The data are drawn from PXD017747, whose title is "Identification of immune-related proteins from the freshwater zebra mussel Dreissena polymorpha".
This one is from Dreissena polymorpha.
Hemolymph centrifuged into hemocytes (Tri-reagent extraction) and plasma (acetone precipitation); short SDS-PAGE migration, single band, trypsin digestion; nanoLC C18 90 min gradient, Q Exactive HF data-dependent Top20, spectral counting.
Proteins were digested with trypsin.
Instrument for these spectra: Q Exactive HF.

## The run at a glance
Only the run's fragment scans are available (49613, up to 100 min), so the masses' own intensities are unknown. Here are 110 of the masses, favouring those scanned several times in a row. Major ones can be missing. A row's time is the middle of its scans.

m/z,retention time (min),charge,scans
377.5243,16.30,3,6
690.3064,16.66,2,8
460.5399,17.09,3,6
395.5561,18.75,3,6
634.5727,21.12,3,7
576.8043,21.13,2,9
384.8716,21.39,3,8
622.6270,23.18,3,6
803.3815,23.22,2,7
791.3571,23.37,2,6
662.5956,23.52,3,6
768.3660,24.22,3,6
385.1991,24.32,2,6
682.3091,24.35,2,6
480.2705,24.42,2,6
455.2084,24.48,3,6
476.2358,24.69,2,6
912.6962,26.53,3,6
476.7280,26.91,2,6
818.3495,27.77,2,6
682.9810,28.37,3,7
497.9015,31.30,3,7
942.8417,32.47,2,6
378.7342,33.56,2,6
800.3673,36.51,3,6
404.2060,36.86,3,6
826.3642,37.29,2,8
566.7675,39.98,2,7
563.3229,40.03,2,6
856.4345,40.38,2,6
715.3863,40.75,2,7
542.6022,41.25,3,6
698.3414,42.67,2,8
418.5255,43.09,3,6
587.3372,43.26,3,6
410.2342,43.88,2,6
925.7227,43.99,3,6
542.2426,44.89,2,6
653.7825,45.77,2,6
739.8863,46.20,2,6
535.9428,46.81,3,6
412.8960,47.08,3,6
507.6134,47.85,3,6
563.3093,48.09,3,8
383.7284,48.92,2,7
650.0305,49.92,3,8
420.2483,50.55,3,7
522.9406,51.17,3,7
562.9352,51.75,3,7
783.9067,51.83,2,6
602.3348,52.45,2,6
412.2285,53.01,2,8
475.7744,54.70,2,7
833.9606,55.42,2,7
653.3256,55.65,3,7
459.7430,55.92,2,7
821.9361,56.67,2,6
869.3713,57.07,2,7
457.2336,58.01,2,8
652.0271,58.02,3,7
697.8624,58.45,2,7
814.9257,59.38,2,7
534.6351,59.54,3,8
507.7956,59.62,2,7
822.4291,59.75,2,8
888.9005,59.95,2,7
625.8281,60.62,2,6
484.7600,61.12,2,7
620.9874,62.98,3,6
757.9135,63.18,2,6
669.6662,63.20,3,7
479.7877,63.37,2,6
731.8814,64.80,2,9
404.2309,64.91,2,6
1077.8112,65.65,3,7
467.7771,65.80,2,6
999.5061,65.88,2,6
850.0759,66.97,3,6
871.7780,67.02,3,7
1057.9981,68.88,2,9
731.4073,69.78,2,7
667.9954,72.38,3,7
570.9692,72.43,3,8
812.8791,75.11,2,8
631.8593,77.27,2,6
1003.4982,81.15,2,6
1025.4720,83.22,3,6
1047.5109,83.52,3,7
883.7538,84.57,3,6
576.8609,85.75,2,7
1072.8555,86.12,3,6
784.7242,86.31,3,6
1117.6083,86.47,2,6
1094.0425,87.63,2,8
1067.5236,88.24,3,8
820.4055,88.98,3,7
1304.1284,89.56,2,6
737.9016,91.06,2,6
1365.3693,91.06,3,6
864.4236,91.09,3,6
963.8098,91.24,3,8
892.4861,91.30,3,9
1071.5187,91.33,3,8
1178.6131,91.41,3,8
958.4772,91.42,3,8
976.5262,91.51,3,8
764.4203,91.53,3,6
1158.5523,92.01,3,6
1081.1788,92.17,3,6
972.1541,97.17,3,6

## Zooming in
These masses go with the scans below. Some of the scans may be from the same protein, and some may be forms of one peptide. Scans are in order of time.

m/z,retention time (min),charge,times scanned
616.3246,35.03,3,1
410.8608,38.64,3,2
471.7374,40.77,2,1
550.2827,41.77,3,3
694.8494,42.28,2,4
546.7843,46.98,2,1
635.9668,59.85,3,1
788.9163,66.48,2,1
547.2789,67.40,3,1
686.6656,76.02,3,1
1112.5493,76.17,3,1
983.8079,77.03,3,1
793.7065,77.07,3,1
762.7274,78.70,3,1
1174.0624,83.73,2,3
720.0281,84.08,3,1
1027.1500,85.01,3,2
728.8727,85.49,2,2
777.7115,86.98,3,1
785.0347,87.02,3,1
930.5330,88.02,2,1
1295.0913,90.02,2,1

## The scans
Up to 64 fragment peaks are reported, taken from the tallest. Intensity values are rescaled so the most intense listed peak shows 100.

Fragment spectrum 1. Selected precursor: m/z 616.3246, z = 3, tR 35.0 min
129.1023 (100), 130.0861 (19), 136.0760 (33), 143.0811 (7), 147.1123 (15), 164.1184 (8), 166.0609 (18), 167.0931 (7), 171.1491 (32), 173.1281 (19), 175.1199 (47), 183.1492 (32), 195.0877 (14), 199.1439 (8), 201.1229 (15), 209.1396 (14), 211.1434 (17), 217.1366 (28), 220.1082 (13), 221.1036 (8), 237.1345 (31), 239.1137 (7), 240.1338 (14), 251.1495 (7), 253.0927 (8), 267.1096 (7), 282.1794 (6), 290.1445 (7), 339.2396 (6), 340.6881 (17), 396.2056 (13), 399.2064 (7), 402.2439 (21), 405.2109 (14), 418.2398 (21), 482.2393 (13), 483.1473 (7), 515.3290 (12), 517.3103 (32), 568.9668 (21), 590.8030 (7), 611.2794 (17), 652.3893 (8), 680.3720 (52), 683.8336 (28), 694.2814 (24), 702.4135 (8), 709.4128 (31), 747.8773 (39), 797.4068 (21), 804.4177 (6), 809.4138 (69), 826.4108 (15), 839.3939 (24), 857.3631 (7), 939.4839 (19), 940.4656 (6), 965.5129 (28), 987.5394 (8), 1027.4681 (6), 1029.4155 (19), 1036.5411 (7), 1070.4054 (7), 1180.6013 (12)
Explained peaks:
y1	175.12
y2	290.14
y3	418.24
y4	517.31
y5	680.37
y5(2+)	340.69
y6	809.41
y6(2+)	405.21
y8	965.51
y9	1036.54
y11	1180.60
y11(2+)	590.80
y13(2+)	683.83
y14(2+)	747.88
y15(2+)	804.42
y16(3+)	568.97
b2	143.08
b3	240.13
b11	939.48
y6-H2O(2+)	396.21
APL internal	282.18
PLK internal	339.24
immonium Y	136.08
Interpretation: AAPLKAN(+0.98)GSAGVEYVKDR, 95%
Protein: Caspase-8 (DPMN_182807, A0A9D4DGD4)

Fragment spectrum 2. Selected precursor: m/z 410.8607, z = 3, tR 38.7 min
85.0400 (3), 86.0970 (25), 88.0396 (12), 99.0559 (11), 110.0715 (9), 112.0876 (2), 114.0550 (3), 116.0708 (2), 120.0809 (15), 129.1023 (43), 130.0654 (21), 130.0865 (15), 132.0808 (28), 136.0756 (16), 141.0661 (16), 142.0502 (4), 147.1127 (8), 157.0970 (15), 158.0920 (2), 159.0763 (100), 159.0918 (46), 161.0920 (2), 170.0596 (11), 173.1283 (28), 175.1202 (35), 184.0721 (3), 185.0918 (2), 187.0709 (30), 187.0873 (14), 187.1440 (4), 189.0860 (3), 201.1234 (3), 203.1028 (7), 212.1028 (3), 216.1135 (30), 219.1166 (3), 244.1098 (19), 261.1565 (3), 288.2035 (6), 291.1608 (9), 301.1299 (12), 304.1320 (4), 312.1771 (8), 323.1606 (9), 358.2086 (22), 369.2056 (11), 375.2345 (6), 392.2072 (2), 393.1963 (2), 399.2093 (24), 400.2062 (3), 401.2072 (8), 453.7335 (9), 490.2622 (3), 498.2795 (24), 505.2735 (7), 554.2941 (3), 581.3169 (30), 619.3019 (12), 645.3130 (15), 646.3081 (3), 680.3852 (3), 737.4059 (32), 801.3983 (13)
Explained peaks:
y1	175.12
y2	312.18
y3	399.21
y4	498.28
y5	645.31
y5(2+)	323.16
y7	801.40
y7(2+)	401.21
b2	187.07
y1-NH3	158.09
y5-CH4SO	581.32
y5-CH4SO(2+)	291.16
y6-CH4SO	680.39
y7-CH4SO	737.41
y7-CH4SO(2+)	369.21
a1	88.04
a2	159.08
GWG internal	301.13
GVM(+15.99) internal	304.13
immonium H	110.07
immonium R-NH3	112.09
immonium W	159.09
Interpretation: DAGWGVM(+15.99)VSHR, 99%
Protein: Enolase (DPMN_159151, A0A9D4IQG2)

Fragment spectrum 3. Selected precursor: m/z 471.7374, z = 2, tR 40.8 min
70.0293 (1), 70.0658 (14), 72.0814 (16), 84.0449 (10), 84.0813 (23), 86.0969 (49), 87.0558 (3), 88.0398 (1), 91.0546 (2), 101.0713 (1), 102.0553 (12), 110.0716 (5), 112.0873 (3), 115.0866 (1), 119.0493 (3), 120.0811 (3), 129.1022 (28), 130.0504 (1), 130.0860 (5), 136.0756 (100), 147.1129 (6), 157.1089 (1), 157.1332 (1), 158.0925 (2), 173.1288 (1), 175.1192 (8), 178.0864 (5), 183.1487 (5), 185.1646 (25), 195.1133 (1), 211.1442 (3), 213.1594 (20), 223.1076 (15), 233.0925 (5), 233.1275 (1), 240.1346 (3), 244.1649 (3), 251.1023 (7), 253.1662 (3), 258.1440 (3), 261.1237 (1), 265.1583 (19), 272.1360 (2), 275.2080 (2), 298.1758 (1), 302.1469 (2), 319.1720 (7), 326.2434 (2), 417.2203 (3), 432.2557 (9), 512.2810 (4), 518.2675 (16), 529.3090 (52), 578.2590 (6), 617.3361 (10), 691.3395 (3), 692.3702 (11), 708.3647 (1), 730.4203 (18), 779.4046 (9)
Explained peaks:
y1	175.12
y3	319.17
y4	432.26
y5	529.31
y5(2+)	265.16
y6	692.37
b2	251.10
y1-H2O	157.11
y1-NH3	158.09
y3-NH3	302.15
y5-NH3	512.28
b2-H2O	233.09
a2	223.11
PL-CO internal	183.15
PL internal	211.14
YP-CO internal	233.13
LSG-H2O internal	240.13
LSG internal	258.14
YP internal	261.12
PLS internal	298.18
immonium P	70.07
immonium L/I	86.10
immonium R-NH3	112.09
immonium Y	136.08
Interpretation: SYYPLSGR, 98%
Protein: Uncharacterized protein (DPMN_005510, A0A9D4MTE7)

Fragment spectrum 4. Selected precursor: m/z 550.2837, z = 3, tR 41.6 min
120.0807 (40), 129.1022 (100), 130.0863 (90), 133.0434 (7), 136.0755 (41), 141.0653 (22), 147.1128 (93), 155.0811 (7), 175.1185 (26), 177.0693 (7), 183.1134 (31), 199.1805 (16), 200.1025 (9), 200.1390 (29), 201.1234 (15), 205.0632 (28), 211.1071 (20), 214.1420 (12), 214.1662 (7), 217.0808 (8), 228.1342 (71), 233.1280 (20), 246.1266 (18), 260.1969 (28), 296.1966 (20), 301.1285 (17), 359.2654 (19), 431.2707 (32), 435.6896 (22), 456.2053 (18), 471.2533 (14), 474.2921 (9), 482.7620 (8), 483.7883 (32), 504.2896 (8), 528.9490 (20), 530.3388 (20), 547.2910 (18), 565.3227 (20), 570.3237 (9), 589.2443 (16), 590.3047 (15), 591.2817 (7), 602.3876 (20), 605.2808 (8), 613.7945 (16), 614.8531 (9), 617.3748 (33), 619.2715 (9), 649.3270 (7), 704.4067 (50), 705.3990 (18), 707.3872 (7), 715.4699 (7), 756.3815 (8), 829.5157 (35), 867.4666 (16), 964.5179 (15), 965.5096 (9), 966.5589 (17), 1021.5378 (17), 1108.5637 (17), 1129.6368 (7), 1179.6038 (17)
Explained peaks:
y1	147.11
y2	260.20
y3	359.27
y4	474.29
y5	602.39
y6	715.47
y7	829.52
y8(2+)	483.79
y9	1129.64
y9(2+)	565.32
y10(2+)	614.85
b2	205.06
y1-H2O	129.10
y1-NH3	130.09
b2-CH4SO	141.07
b5-CH4SO	456.21
b6-CH4SO	619.27
a2	177.07
precursor-CH4SO(3+)	528.95
NLKD internal	471.25
immonium Y	136.08
Interpretation: M(+15.99)GSEVYHNLKDVIK, 99%
Protein: Enolase (DPMN_159151, A0A9D4IQG2)

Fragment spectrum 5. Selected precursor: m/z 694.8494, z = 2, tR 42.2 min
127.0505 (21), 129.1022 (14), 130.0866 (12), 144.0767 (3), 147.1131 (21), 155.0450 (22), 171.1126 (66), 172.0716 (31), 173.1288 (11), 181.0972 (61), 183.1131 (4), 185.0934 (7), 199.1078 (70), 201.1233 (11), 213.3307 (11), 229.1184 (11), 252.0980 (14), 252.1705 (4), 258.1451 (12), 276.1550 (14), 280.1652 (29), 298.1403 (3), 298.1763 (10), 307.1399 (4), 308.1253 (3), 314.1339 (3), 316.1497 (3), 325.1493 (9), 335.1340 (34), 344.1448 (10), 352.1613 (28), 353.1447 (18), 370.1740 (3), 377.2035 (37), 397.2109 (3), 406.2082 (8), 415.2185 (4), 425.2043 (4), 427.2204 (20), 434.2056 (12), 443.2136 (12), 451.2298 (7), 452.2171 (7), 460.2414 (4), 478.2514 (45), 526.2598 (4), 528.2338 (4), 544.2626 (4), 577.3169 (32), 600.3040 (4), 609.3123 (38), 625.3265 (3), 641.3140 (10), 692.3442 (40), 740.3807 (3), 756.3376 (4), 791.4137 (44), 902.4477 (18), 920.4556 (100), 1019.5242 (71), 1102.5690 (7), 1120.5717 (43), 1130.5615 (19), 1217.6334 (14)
Explained peaks:
y1	147.11
y2	276.16
y3	377.20
y4	478.25
y5	577.32
y6	692.34
y7	791.41
y8	920.46
y9	1019.52
y10	1120.57
y11	1217.63
y11(2+)	609.31
b2	172.07
b4	370.17
y1-H2O	129.10
y1-NH3	130.09
y2-H2O	258.15
y4-H2O	460.24
y8-H2O	902.45
y10-H2O	1102.57
y11-H2O(2+)	600.30
b2-NH3	155.05
b3-NH3	252.10
b4-H2O	352.16
b4-NH3	353.14
b5-H2O	451.23
b5-NH3	452.22
a2	144.08
PT-CO internal	171.11
TV-CO internal	173.13
PT-H2O internal	181.10
TV-H2O internal	183.11
PT internal	199.11
TV internal	201.12
VE internal	229.12
PTV-H2O internal	280.17
DVT-H2O internal	298.14
PTV internal	298.18
DVT internal	316.15
EVD internal	344.14
VDVT internal	415.22
PTVE internal	427.22
VEVD internal	443.21
PTVEVD internal	641.31
Interpretation: GNPTVEVDVTTEK, 99%
Protein: Enolase (DPMN_159151, A0A9D4IQG2)

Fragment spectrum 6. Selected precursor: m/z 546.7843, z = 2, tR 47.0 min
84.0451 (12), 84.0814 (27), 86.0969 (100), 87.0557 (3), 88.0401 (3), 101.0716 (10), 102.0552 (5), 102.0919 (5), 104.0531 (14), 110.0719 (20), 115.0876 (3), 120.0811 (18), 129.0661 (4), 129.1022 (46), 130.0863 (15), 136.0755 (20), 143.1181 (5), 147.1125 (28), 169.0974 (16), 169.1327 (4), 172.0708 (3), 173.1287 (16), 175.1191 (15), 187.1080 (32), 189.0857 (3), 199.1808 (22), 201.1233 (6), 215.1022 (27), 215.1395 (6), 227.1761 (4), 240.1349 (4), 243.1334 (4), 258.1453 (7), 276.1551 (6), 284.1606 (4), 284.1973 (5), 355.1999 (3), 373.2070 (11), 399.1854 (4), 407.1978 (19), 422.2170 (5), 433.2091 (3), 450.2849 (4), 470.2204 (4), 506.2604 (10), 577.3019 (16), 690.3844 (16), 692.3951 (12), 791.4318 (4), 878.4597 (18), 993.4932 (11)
Explained peaks:
y1	147.11
y2	276.16
y3	407.20
y4	506.26
y5	577.30
y6	690.38
y7	791.43
y8	878.46
y9	993.49
b2	215.10
y1-H2O	129.10
y1-NH3	130.09
y2-H2O	258.15
a2	187.11
ST internal	189.09
TL internal	215.14
LAV internal	284.20
STLA internal	373.21
immonium E-H2O	84.05
immonium K-NH3	84.08
immonium L/I	86.10
immonium D	88.04
immonium E	102.06
immonium M	104.05
Interpretation: VDSTLAVMEK, 99%
Protein: Uncharacterized protein (DPMN_133650, A0A9D4FYA8)

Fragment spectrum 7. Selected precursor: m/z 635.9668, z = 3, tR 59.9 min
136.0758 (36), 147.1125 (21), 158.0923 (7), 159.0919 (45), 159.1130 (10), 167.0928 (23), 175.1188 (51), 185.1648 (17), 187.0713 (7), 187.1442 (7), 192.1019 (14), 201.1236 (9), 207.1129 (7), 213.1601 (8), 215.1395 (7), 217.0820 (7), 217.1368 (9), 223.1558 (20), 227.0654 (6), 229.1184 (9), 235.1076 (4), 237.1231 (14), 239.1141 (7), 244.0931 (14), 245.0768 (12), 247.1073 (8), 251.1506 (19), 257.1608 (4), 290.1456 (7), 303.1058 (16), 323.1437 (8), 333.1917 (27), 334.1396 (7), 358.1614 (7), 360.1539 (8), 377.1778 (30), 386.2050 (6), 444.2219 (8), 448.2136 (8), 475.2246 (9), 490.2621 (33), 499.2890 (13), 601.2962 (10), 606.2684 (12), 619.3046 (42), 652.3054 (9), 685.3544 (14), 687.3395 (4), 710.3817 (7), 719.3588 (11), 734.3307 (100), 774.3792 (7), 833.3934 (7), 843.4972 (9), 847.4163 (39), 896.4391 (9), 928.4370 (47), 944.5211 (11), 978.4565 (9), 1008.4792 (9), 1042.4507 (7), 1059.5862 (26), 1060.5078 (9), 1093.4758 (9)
Explained peaks:
y1	175.12
y2	290.15
y3	377.18
y4	490.26
y5	619.30
y6	734.33
y7	847.42
y8	978.46
y9	1093.48
b2	257.16
b3	386.21
b4	499.29
b6	685.35
b8	928.44
y1-NH3	158.09
y3-NH3	360.15
y4-NH3(2+)	237.12
y5-H2O	601.30
b9-NH3	1042.45
GE internal	187.07
LS internal	201.12
DE-CO internal	217.08
DE-H2O internal	227.07
ID internal	229.12
QD internal	244.09
DE internal	245.08
IDE internal	358.16
Interpretation: KQELGEQDMIDELSDR, 99%
Protein: Caspase-8 (DPMN_182807, A0A9D4DGD4)

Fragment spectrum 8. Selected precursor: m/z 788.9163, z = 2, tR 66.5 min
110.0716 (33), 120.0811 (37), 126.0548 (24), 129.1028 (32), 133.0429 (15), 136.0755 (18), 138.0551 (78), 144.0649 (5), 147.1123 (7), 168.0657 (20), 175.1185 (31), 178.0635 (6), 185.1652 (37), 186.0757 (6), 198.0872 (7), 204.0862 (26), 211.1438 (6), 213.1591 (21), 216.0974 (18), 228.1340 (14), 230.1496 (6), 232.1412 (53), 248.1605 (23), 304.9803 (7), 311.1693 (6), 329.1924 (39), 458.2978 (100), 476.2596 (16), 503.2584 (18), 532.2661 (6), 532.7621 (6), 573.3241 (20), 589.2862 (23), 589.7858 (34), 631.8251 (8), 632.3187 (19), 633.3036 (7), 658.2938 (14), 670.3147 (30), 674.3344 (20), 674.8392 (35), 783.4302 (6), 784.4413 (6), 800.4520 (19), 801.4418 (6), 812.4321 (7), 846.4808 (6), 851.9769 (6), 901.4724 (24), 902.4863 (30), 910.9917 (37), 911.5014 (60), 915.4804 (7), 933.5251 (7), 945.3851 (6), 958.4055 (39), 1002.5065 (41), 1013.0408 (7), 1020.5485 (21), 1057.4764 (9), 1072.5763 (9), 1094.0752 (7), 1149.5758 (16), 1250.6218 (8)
Explained peaks:
y1	147.11
y2	248.16
y4	458.30
y5	573.32
y8	800.45
y9	915.48
y10	1002.51
y11	1149.58
y12	1250.62
b2	213.16
y1-H2O	129.10
y2-H2O	230.15
y8-NH3	783.43
a2	185.17
GAV internal	228.13
immonium F	120.08
Interpretation: VLNTFSDGAVDPLTK, 99%
Protein: FAD-binding PCMH-type domain-containing protein (DPMN_053546, A0A9D4CMA9)

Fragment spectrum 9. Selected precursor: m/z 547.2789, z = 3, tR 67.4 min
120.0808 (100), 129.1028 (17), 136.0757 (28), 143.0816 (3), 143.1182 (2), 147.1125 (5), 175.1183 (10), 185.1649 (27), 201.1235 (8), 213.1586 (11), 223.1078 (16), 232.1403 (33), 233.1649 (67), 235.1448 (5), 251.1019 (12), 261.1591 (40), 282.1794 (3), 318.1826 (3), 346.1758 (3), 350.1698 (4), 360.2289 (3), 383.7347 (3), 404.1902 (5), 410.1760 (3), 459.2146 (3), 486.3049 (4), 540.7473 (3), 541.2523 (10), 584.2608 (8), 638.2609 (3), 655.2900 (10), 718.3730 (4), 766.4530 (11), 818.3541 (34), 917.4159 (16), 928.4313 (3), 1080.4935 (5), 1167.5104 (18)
Explained peaks:
y1	175.12
y2	232.14
y4	404.19
y5	541.25
y6	655.29
y7	818.35
y8	917.42
y8(2+)	459.21
y9	1080.49
y9(2+)	540.75
y10	1167.51
y10(2+)	584.26
b2	261.16
b3	360.23
y6-NH3	638.26
a2	233.16
LV-CO internal	185.16
IS internal	201.12
LV internal	213.16
SY-CO internal	223.11
SY internal	251.10
SYV internal	350.17
immonium F	120.08
immonium Y	136.08
Interpretation: FLVISYVYNHGDGR, 99%
Protein: ADF-H domain-containing protein (DPMN_095697, A0A9D4L6Z7)

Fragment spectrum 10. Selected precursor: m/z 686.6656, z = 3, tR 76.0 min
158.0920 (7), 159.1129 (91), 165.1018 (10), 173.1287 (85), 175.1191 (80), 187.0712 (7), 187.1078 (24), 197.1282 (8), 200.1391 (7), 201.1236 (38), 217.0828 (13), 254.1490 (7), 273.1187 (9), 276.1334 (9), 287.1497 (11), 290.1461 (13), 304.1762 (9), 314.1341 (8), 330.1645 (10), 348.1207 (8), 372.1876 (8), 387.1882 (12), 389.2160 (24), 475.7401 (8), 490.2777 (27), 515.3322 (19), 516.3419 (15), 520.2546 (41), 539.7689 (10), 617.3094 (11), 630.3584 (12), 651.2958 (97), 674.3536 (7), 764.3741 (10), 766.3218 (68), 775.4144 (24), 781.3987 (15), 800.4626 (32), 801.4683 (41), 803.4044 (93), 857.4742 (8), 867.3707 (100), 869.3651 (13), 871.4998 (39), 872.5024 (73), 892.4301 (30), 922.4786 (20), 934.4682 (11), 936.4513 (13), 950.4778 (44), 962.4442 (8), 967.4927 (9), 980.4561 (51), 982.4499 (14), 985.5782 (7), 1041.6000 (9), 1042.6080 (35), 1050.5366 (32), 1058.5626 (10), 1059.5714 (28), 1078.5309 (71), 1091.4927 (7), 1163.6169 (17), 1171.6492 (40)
Explained peaks:
y1	175.12
y2	290.15
y3	389.22
y4	520.25
y5	651.30
y6	766.32
y7	867.37
y8	980.46
y15(2+)	936.45
b2	187.11
b4	490.28
b7	803.40
b8	950.48
b8(2+)	475.74
b9	1078.53
b9(2+)	539.77
y1-NH3	158.09
y2-NH3	273.12
y3-NH3	372.19
y8-H2O	962.44
y9-NH3	1091.49
a2	159.11
a7	775.41
a8	922.48
a9	1050.54
SE internal	217.08
FQ internal	276.13
FR internal	304.18
PSE internal	314.13
TDM internal	348.12
Interpretation: SVFRPSEFQLTDMMVDR, 99%
Protein: Caspase-8 (DPMN_182807, A0A9D4DGD4)
Probable second peptide in the scan: TVEGIAGLDINIR/2 at m/z 685.88, with b2 201.12, b3 330.16, b4 387.19, y4 515.33, y5 630.36, y7 800.46, y8 871.50, y10 1041.60

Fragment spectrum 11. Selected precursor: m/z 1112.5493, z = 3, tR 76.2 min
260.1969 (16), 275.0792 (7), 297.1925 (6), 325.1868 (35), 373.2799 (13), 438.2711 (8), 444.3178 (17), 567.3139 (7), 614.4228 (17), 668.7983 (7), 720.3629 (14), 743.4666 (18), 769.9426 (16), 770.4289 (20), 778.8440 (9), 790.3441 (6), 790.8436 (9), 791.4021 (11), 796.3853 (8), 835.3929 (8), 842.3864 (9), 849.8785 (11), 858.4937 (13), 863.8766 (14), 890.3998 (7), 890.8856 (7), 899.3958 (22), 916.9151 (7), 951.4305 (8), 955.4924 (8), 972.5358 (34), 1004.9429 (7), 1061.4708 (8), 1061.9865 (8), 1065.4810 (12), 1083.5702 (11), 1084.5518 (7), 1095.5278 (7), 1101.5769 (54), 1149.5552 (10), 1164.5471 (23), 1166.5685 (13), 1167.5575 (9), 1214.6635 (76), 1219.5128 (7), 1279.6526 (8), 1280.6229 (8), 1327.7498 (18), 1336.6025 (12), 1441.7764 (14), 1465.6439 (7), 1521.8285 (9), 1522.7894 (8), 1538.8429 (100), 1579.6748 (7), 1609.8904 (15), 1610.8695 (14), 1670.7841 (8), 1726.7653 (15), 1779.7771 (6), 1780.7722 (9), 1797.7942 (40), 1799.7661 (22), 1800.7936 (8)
Explained peaks:
y2	260.20
y3	373.28
y4	444.32
y6	614.42
y7	743.47
y8	858.49
y9	972.54
y10	1101.58
y11	1214.66
y12	1327.75
y13	1441.78
y14	1538.84
y15	1609.89
b6	720.36
b7	791.40
b8	951.43
b9	1065.48
b10	1164.55
b12	1336.60
b12(2+)	668.80
b13	1465.64
b15	1579.67
b15(2+)	790.34
b16	1726.77
b16(2+)	863.88
b17	1797.79
b17(2+)	899.40
b19(2+)	1004.94
b20(2+)	1061.47
y10-H2O	1083.57
y10-NH3	1084.55
y14-NH3	1521.83
b17-H2O	1779.78
b17-NH3	1780.77
b17-H2O(2+)	890.40
b17-NH3(2+)	890.89
C(+57.02)N internal	275.08
PNI internal	325.19
PNIL internal	438.27
PNILE internal	567.31
b15(2+)+i	790.84
Interpretation: KKYGQDAC(+57.02)NVGDEGGFAPNILENDEGLALLK, 99%
Protein: Enolase (DPMN_159151, A0A9D4IQG2)

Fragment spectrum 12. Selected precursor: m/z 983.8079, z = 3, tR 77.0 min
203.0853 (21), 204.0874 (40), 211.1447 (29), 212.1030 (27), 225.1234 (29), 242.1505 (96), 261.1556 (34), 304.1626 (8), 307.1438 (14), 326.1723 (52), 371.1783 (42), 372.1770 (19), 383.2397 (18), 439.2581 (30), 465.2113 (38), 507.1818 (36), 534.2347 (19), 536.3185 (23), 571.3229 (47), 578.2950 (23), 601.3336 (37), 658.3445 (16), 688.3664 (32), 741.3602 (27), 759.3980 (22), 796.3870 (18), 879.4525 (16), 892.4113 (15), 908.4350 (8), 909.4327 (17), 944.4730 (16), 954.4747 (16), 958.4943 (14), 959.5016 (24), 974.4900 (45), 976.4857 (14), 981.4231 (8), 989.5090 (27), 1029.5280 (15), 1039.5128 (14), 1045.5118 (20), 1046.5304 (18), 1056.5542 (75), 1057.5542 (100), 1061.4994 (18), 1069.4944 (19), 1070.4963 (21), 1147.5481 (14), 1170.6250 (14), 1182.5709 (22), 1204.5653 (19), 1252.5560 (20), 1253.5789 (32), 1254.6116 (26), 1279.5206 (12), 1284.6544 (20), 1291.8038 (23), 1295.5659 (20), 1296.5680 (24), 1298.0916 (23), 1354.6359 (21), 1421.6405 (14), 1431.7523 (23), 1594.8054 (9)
Explained peaks:
y2	261.16
y4	536.32
y5(2+)	326.17
y7	879.45
y9(2+)	578.30
y10	1284.65
y17(2+)	1061.50
y22(2+)	1298.09
y23(2+)	1354.64
b2	242.15
y14-NH3(2+)	909.43
b2-NH3	225.12
Interpretation: IQIGMDVAASEFC(+57.02)KDELYDLDFKNK, 90%
Protein: Enolase (DPMN_159151, A0A9D4IQG2)
Probable second peptide in the scan: AMEAGGQTTFC(+57.02)LQMENMASQASPSIER/3 at m/z 982.44, with b2 203.09, y2 304.16, y5 601.33, y6 688.37, y7 759.40, y9 974.49

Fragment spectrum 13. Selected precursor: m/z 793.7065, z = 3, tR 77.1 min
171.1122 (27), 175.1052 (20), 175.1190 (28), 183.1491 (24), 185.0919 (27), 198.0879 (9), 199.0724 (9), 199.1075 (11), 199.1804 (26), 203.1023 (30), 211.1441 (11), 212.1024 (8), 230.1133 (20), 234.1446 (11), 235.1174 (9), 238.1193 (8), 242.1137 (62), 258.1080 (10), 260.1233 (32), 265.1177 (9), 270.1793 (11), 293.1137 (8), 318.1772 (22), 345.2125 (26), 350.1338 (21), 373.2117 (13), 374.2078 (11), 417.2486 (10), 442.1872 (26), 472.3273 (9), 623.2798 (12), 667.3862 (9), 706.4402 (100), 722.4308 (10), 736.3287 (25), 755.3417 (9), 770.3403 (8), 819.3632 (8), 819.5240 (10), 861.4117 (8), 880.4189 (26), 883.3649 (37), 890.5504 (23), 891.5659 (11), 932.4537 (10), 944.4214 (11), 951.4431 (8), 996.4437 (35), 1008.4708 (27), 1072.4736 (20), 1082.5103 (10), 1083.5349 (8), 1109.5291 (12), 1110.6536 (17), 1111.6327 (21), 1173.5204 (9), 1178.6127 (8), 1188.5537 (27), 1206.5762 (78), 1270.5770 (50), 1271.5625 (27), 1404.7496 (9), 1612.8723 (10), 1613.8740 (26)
Explained peaks:
y1	175.12
y5	623.28
y6	770.34
y8	944.42
y10	1072.47
y11	1173.52
y12	1270.58
b7	883.36
b8	996.44
b9	1109.53
b10	1206.58
y8-CH4SO	880.42
y10-CH4SO	1008.47
TGA-H2O internal	212.10
TGA internal	230.11
Interpretation: LAMQEFM(+31.99)ILPTGASSFTEAM(+15.99)R, 20% or LAM(+31.99)QEFMILPTGASSFTEAM(+15.99)R, 15%
Protein: Enolase (DPMN_159151, A0A9D4IQG2), if the peptide is right

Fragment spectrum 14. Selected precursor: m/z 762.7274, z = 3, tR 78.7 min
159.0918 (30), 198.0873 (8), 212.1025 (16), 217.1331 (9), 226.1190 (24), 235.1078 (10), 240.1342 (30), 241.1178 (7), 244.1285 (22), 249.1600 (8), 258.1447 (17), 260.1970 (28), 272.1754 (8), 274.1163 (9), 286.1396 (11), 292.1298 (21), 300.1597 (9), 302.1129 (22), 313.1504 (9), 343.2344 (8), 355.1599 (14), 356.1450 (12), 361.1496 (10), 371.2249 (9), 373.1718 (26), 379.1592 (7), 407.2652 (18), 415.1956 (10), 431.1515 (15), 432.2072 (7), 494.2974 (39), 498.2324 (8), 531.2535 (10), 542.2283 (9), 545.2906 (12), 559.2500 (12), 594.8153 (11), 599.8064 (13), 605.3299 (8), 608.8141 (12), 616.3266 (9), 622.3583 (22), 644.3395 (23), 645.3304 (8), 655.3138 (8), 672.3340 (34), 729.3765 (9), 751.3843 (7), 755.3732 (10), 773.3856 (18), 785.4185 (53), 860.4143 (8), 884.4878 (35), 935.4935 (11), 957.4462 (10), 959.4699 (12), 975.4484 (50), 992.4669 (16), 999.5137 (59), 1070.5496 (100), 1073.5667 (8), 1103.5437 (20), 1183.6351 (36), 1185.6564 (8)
Explained peaks:
y2	260.20
y3	407.27
y4	494.30
y5	622.36
y6	785.42
y7	884.49
y8	999.51
y9	1070.55
y10	1183.64
b2	258.14
b3	373.17
b4	559.25
b5	672.33
b6	773.39
b7	860.41
b8	975.45
b9	1103.54
b10(2+)	608.81
b13(2+)	751.38
y5-NH3	605.33
b2-H2O	240.13
b2-NH3	241.12
b3-H2O	355.16
b3-NH3	356.15
b4-NH3	542.23
b5-NH3	655.31
b6-H2O	755.37
b10-H2O(2+)	599.81
a4	531.25
a5	644.34
SF internal	235.11
DK internal	244.13
DW-CO internal	274.12
ADV internal	286.14
YQ internal	292.13
DW internal	302.11
YQS-H2O internal	361.15
YQS internal	379.16
DWL internal	415.20
TSDK internal	432.21
immonium W	159.09
Interpretation: KEDWLTSDKLADVYQSFIK, 99%
Protein: Enolase (DPMN_159151, A0A9D4IQG2)

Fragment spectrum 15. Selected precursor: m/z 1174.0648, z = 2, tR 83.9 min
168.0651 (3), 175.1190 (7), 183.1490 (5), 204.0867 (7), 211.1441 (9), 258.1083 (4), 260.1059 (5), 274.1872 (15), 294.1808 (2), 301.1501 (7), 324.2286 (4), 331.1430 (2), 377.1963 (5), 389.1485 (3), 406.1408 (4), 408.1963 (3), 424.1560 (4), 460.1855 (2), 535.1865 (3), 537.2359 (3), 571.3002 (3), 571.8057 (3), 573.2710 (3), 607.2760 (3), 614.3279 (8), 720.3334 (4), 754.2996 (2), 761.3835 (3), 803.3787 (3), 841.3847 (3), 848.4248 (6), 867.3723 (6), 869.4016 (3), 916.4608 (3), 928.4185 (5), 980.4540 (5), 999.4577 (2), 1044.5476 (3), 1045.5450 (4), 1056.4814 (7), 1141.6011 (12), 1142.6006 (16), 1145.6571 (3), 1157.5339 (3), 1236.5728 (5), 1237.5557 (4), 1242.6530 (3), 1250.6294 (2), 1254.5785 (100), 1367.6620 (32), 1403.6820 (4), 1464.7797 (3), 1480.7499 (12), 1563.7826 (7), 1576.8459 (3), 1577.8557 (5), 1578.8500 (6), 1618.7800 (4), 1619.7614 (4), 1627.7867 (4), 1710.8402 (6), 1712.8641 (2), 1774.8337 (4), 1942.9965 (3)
Explained peaks:
y1	175.12
y3	377.20
y5	607.28
y7	841.38
y8	928.42
y9	999.46
y10	1056.48
y11	1157.53
y12	1254.58
y13	1367.66
y14	1480.75
y15	1627.79
y16	1774.83
b5	573.27
b6	720.33
b7	867.37
b8	980.45
y12-H2O	1236.57
y12-NH3	1237.56
y15-CH4SO	1563.78
b7-CH4SO	803.38
b8-CH4SO	916.46
LP-CO internal	183.15
LP internal	211.14
QE internal	258.11
MQ internal	260.11
ILP internal	324.23
AMQ internal	331.14
MQE internal	389.15
EFM(+15.99)-H2O internal	406.14
FM(+15.99)I internal	408.20
EFM(+15.99) internal	424.16
AMQE internal	460.19
EFM(+15.99)I internal	537.24
Interpretation: LAMQEFM(+15.99)ILPTGASSFTEAMR, 99%
Protein: Enolase (DPMN_159151, A0A9D4IQG2)
Probable second peptide in the scan: SVNMPIIGGHSGVTIIPLISQC(+57.02)TPPVSFPQDVR/3 at m/z 1172.96, with y2 274.19, b3 301.15, y5 614.33, y7 848.42, y9 1044.55, y10 1141.60, y11 1242.65, b16 1576.85

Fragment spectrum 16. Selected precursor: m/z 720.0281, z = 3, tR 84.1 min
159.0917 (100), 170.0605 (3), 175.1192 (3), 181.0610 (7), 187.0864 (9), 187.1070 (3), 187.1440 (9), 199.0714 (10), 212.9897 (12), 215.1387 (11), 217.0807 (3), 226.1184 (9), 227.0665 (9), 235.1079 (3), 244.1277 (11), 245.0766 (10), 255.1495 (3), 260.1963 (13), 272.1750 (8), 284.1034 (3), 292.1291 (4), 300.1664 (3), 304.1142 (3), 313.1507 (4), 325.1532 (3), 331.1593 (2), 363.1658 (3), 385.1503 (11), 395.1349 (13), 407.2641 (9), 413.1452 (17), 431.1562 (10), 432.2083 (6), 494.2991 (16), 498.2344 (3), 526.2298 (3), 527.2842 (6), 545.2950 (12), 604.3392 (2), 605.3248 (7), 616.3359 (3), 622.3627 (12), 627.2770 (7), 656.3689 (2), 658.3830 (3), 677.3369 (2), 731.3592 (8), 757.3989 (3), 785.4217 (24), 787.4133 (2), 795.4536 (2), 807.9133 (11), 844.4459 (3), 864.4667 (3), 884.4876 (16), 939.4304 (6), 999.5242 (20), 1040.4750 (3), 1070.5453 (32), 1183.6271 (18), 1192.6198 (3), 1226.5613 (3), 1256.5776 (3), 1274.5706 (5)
Compared with scan 14, this peptide measures about 128.10 Da lighter. The peaks in common include scan 14's y3, y4, y5, y6, y7, y8, y9 and y10. Moved by the same mass: scan 14's b3 to 245.08 (b2 here), b4 to 431.16 (b3 here).
Explained peaks:
y2	260.20
y3	407.26
y4	494.30
y5	622.36
y6	785.42
y7	884.49
y8	999.52
y9	1070.55
y10	1183.63
y11(2+)	656.37
y13(2+)	757.40
y14(2+)	807.91
y15(2+)	864.47
b2	245.08
b3	431.16
b11	1274.57
y5-H2O	604.34
y5-NH3	605.32
b2-H2O	227.07
b3-H2O	413.15
b4-H2O	526.23
b5-H2O	627.28
b11-H2O	1256.58
a2	217.08
LT-CO internal	187.14
LT internal	215.14
SF internal	235.11
DK internal	244.13
YQ internal	292.13
TSD internal	304.11
SDK-H2O internal	313.15
SDK internal	331.16
QSF internal	363.17
TSDK internal	432.21
immonium W	159.09
Interpretation: EDWLTSDKLADVYQSFIK, 99%
Protein: Enolase (DPMN_159151, A0A9D4IQG2)

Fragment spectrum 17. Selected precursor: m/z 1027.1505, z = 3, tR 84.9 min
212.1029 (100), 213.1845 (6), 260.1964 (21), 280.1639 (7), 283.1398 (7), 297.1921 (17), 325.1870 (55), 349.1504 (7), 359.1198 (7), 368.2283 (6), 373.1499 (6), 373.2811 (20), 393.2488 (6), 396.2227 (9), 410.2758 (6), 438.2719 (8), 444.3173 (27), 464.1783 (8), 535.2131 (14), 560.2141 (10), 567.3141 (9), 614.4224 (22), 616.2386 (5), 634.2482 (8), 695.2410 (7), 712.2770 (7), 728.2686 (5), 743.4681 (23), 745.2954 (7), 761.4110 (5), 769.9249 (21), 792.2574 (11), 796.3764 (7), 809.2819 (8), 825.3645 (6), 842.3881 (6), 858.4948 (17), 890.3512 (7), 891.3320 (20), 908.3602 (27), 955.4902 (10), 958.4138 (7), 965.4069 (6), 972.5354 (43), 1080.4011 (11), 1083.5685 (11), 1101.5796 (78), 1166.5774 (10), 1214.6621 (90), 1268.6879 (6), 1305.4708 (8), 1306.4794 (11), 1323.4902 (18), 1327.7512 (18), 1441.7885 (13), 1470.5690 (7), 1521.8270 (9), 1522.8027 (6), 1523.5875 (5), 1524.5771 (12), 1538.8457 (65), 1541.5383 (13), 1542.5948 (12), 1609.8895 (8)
Compared with scan 11, the neutral mass is about 256.20 Da lighter. Shared peaks include that scan's y8, y9, y10, y11, y12, y13, y14 and y15. Moved by the same mass: scan 11's b6 to 464.18 (b4 here), b7 to 535.21 (b5 here), b8 to 695.24 (b6 here), b9 to 809.28 (b7 here), b10 to 908.36 (b8 here).
Explained peaks:
y2	260.20
y3	373.28
y4	444.32
y6	614.42
y7	743.47
y8	858.49
y9	972.54
y10	1101.58
y11	1214.66
y12	1327.75
y13	1441.79
y14	1538.85
y14(2+)	769.92
y15	1609.89
b3	349.15
b4	464.18
b5	535.21
b6	695.24
b7	809.28
b8	908.36
b10	1080.40
b13	1323.49
b14	1470.57
y10-H2O	1083.57
y14-NH3	1521.83
y14-NH3(2+)	761.41
b7-NH3	792.26
b8-H2O	890.35
b8-NH3	891.33
b13-H2O	1305.47
b13-NH3	1306.48
b15-H2O	1523.59
b15-NH3	1524.58
PN internal	212.10
APN internal	283.14
PNI internal	325.19
END internal	359.12
APNI internal	396.22
PNIL internal	438.27
PNILE internal	567.31
Interpretation: YGQDAC(+57.02)NVGDEGGFAPNILENDEGLALLK, 99%
Protein: Enolase (DPMN_159151, A0A9D4IQG2)

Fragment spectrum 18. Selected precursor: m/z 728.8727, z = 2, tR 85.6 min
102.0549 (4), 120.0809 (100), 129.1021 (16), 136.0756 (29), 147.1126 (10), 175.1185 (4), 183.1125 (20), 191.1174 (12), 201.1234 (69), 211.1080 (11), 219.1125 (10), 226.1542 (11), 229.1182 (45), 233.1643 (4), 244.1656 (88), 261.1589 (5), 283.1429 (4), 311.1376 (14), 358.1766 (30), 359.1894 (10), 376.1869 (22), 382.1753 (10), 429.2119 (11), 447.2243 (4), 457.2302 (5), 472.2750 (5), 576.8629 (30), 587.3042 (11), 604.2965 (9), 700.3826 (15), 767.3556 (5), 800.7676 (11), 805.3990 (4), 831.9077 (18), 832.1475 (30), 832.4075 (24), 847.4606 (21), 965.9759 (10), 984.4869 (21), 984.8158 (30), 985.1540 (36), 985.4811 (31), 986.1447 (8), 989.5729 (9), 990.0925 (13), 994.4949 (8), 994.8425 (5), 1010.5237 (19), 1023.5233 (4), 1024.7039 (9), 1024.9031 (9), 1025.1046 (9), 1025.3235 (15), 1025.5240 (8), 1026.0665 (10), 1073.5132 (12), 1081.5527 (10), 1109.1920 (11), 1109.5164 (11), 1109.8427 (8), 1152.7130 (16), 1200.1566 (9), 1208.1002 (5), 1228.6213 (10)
Explained peaks:
y1	147.11
y2	244.17
y3	359.19
y4	472.28
y5	587.30
y6	700.38
y7	847.46
y8	1010.52
y9	1081.55
y10	1228.62
b2	229.12
b3	376.19
b4	447.22
b8	985.48
y1-H2O	129.10
y2-H2O	226.15
b2-H2O	211.11
b3-H2O	358.18
b4-H2O	429.21
a1	102.05
a2	201.12
FA-CO internal	191.12
FA internal	219.11
FL-CO internal	233.16
FL internal	261.16
YF-CO internal	283.14
YF internal	311.14
FAY internal	382.18
LDLD internal	457.23
immonium F	120.08
immonium Y	136.08
Interpretation: EVFAYFLDLDPK, 99%
Protein: Caspase-8 (DPMN_182807, A0A9D4DGD4)

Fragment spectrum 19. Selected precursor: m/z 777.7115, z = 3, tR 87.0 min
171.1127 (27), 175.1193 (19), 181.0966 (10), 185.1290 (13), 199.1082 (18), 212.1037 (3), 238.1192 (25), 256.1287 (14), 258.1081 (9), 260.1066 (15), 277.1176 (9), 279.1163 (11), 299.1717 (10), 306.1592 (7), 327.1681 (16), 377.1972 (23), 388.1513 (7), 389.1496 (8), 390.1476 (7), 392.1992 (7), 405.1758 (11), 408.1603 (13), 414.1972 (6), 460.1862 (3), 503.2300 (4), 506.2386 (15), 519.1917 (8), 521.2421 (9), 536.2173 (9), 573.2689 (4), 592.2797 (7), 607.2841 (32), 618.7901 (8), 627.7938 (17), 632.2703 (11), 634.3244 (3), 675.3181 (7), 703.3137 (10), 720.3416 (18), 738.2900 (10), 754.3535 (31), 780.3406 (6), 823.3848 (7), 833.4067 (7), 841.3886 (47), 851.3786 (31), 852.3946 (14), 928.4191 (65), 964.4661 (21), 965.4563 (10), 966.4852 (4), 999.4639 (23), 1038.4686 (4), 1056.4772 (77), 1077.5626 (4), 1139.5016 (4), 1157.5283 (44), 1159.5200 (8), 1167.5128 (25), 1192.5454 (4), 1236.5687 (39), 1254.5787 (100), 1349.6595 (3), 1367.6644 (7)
Relative to scan 15, the neutral mass is about 16.00 Da lighter. The peaks in common include that scan's y5, y7, y8, y9, y10, y11, y12 and y13. Moved by the same mass: that scan's b7 to 851.38, b8 to 964.47.
Explained peaks:
y1	175.12
y2	306.16
y3	377.20
y4	506.24
y5	607.28
y6	754.35
y7	841.39
y8	928.42
y9	999.46
y10	1056.48
y11	1157.53
y12	1254.58
y12(2+)	627.79
y13	1367.66
b2	185.13
b5	573.27
b6	720.34
b7	851.38
b8	964.47
y7-H2O	823.38
y10-H2O	1038.47
y12-H2O	1236.57
y12-H2O(2+)	618.79
y13-H2O	1349.66
b6-NH3	703.31
PT-CO internal	171.11
PT-H2O internal	181.10
PT internal	199.11
PTG-H2O internal	238.12
PTG internal	256.13
QE internal	258.11
MQ internal	260.11
EF internal	277.12
FM internal	279.12
PTGA internal	327.17
MQE internal	389.15
EFM-H2O internal	390.15
FMI internal	392.20
QEF internal	405.18
EFM internal	408.16
PTGAS internal	414.20
AMQE internal	460.19
EFMI internal	521.24
MQEF internal	536.22
Interpretation: LAMQEFMILPTGASSFTEAMR, 99%
Protein: Enolase (DPMN_159151, A0A9D4IQG2)

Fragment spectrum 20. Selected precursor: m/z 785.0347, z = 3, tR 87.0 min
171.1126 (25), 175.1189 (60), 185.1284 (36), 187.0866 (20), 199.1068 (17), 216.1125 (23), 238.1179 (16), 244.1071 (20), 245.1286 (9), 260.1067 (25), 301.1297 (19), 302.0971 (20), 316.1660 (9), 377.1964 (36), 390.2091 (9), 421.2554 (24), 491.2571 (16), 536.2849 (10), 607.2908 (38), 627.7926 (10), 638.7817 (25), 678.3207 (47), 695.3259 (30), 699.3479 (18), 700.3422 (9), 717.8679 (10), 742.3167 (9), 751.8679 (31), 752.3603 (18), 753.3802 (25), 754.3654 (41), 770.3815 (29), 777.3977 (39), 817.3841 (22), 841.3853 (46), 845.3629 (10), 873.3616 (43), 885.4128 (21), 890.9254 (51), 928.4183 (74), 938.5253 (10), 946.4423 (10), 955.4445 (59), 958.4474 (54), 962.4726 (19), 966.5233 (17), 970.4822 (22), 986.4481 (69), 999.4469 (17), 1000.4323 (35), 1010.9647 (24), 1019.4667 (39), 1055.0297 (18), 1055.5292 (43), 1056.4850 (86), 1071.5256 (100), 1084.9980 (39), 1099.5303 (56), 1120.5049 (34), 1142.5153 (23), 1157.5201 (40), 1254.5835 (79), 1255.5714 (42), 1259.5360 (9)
Against scan 19, this peptide measures about 21.97 Da heavier. Recurring here: that scan's y6, y7, y8, y9, y10, y11, y12 and y12(2+). Moved by the same mass: scan 19's b6 to 742.32, b7 to 873.36, b8 to 986.45.
Explained peaks:
y1	175.12
y3	377.20
y5	607.29
y6	754.37
y7	841.39
y8	928.42
y9	999.45
y10	1056.49
y11	1157.52
y12	1254.58
y12(2+)	627.79
y17(2+)	955.44
y18(2+)	1019.47
y19(2+)	1085.00
y20(2+)	1120.50
b2	185.13
b3	316.17
b6	742.32
b7	873.36
b8	986.45
b9	1099.53
y17-H2O(2+)	946.44
y18-NH3(2+)	1010.96
a7	845.36
a8	958.45
PT-CO internal	171.11
PT internal	199.11
MQ internal	260.11
Interpretation: LAMQEFMILPTGASSFTEAMR plus a sodium ion in place of a proton (+21.982 Da), site not determined, 90%
Protein: Enolase (DPMN_159151, A0A9D4IQG2)

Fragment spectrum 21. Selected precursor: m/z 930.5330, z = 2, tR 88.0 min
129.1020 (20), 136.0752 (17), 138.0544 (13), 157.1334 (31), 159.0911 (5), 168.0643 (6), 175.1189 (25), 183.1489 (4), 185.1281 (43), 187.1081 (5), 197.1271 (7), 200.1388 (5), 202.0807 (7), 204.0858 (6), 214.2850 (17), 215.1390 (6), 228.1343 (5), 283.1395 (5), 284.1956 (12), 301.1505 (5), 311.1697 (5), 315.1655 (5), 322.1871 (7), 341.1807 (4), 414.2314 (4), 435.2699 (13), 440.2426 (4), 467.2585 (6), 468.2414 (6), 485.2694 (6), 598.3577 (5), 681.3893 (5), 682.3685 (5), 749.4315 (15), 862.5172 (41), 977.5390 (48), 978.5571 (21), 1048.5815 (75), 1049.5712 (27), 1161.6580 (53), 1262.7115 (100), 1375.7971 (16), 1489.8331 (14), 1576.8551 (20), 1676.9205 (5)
Explained peaks:
y1	175.12
y2	322.19
y3	435.27
y6	749.43
y7	862.52
y8	977.54
y9	1048.58
y10	1161.66
y11	1262.71
y12	1375.80
y13	1489.83
y14	1576.86
b2	185.13
b3	284.20
b5	485.27
b6	598.36
b5-H2O	467.26
b5-NH3	468.24
b7-H2O	681.39
b7-NH3	682.37
a2	157.13
VS internal	187.11
LT-H2O internal	197.13
NL-CO internal	200.14
SN internal	202.08
LT internal	215.14
NL internal	228.13
VSN-H2O internal	283.14
VSN internal	301.15
SNL internal	315.17
IVSN internal	414.23
Interpretation: AIVSNLTLADLNTVLFR, 99%
Protein: Glycogen debranching enzyme central domain-containing protein (DPMN_157307, A0A9D4EHU5)

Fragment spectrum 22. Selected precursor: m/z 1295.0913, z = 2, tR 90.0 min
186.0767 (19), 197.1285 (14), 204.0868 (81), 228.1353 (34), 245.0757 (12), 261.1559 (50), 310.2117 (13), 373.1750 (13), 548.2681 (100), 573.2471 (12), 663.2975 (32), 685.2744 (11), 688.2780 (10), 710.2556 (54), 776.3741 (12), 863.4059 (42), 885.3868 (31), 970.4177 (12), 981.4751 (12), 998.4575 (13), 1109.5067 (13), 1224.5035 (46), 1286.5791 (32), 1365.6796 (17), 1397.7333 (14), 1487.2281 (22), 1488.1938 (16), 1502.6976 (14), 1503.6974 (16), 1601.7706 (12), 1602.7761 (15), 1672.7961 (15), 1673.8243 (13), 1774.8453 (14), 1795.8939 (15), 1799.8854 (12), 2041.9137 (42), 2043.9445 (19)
Explained peaks:
y2	261.16
y5	548.27
y6	663.30
y7	776.37
y8	863.41
y12	1365.68
y13	1502.70
y14	1601.77
y15	1672.80
b4	373.18
b6	573.25
b7	688.28
b12	1224.50
b19	2041.91
b10-H2O	970.42
precursor-NH3(2+)	1286.58
DE internal	245.08
y13+i	1503.70
y14+i	1602.78
Interpretation: SGLDEADQTAVDEFLLSLDGTENK with a sodium ion in place of a proton (+21.982 Da); the site is not settled, 90%
Protein: Enolase (DPMN_159151, A0A9D4IQG2)

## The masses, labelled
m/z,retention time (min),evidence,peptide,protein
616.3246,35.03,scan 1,AAPLKAN(+0.98)GSAGVEYVKDR,Caspase-8 (A0A9D4DGD4)
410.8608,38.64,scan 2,DAGWGVM(+15.99)VSHR,Enolase (A0A9D4IQG2)
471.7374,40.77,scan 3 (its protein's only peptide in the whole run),SYYPLSGR,Uncharacterized protein (A0A9D4MTE7) (rests on one peptide)
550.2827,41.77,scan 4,M(+15.99)GSEVYHNLKDVIK,Enolase (A0A9D4IQG2)
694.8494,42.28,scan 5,GNPTVEVDVTTEK,Enolase (A0A9D4IQG2)
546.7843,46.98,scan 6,VDSTLAVMEK,Uncharacterized protein (A0A9D4FYA8)
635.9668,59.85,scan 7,KQELGEQDMIDELSDR,Caspase-8 (A0A9D4DGD4)
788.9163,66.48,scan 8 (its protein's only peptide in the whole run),VLNTFSDGAVDPLTK,FAD-binding PCMH-type domain-containing protein (A0A9D4CMA9) (rests on one peptide)
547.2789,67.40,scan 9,FLVISYVYNHGDGR,ADF-H domain-containing protein (A0A9D4L6Z7)
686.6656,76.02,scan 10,SVFRPSEFQLTDMMVDR,Caspase-8 (A0A9D4DGD4)
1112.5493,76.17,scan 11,KKYGQDAC(+57.02)NVGDEGGFAPNILENDEGLALLK,Enolase (A0A9D4IQG2)
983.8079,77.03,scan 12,IQIGMDVAASEFC(+57.02)KDELYDLDFKNK,Enolase (A0A9D4IQG2)
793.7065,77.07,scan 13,LAMQEFM(+31.99)ILPTGASSFTEAM(+15.99)R (only a guess),"Enolase (A0A9D4IQG2), if the peptide is right"
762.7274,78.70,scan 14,KEDWLTSDKLADVYQSFIK,Enolase (A0A9D4IQG2)
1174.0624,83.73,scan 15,LAMQEFM(+15.99)ILPTGASSFTEAMR,Enolase (A0A9D4IQG2)
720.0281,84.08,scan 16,EDWLTSDKLADVYQSFIK,Enolase (A0A9D4IQG2)
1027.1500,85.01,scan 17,YGQDAC(+57.02)NVGDEGGFAPNILENDEGLALLK,Enolase (A0A9D4IQG2)
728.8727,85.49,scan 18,EVFAYFLDLDPK,Caspase-8 (A0A9D4DGD4)
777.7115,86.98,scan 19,LAMQEFMILPTGASSFTEAMR,Enolase (A0A9D4IQG2)
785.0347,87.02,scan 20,"LAMQEFMILPTGASSFTEAMR, carrying a sodium ion in place of a proton (+21.982 Da) at an undetermined site",Enolase (A0A9D4IQG2)
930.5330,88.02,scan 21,AIVSNLTLADLNTVLFR,Glycogen debranching enzyme central domain-containing protein (A0A9D4EHU5)
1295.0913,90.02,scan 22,"SGLDEADQTAVDEFLLSLDGTENK and a sodium ion in place of a proton (+21.982 Da), position not fixed by the fragments",Enolase (A0A9D4IQG2)

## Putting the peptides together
- Scans 1, 7, 10 and 18: 4 peptides of Caspase-8 (DPMN_182807, A0A9D4DGD4). These scans cover residues 370-386, 444-459, 508-525 and 591-602 of its 780 residues.
- Scans 2, 4, 5, 11, 12, 14, 15, 16, 17, 19, 20 and 22: 10 peptides of Enolase (DPMN_159151, A0A9D4IQG2). These scans cover residues 16-28, 80-103, 163-228, 240-264, 268-286 and 363-373 of its 436 residues. Scan 13 may belong here too.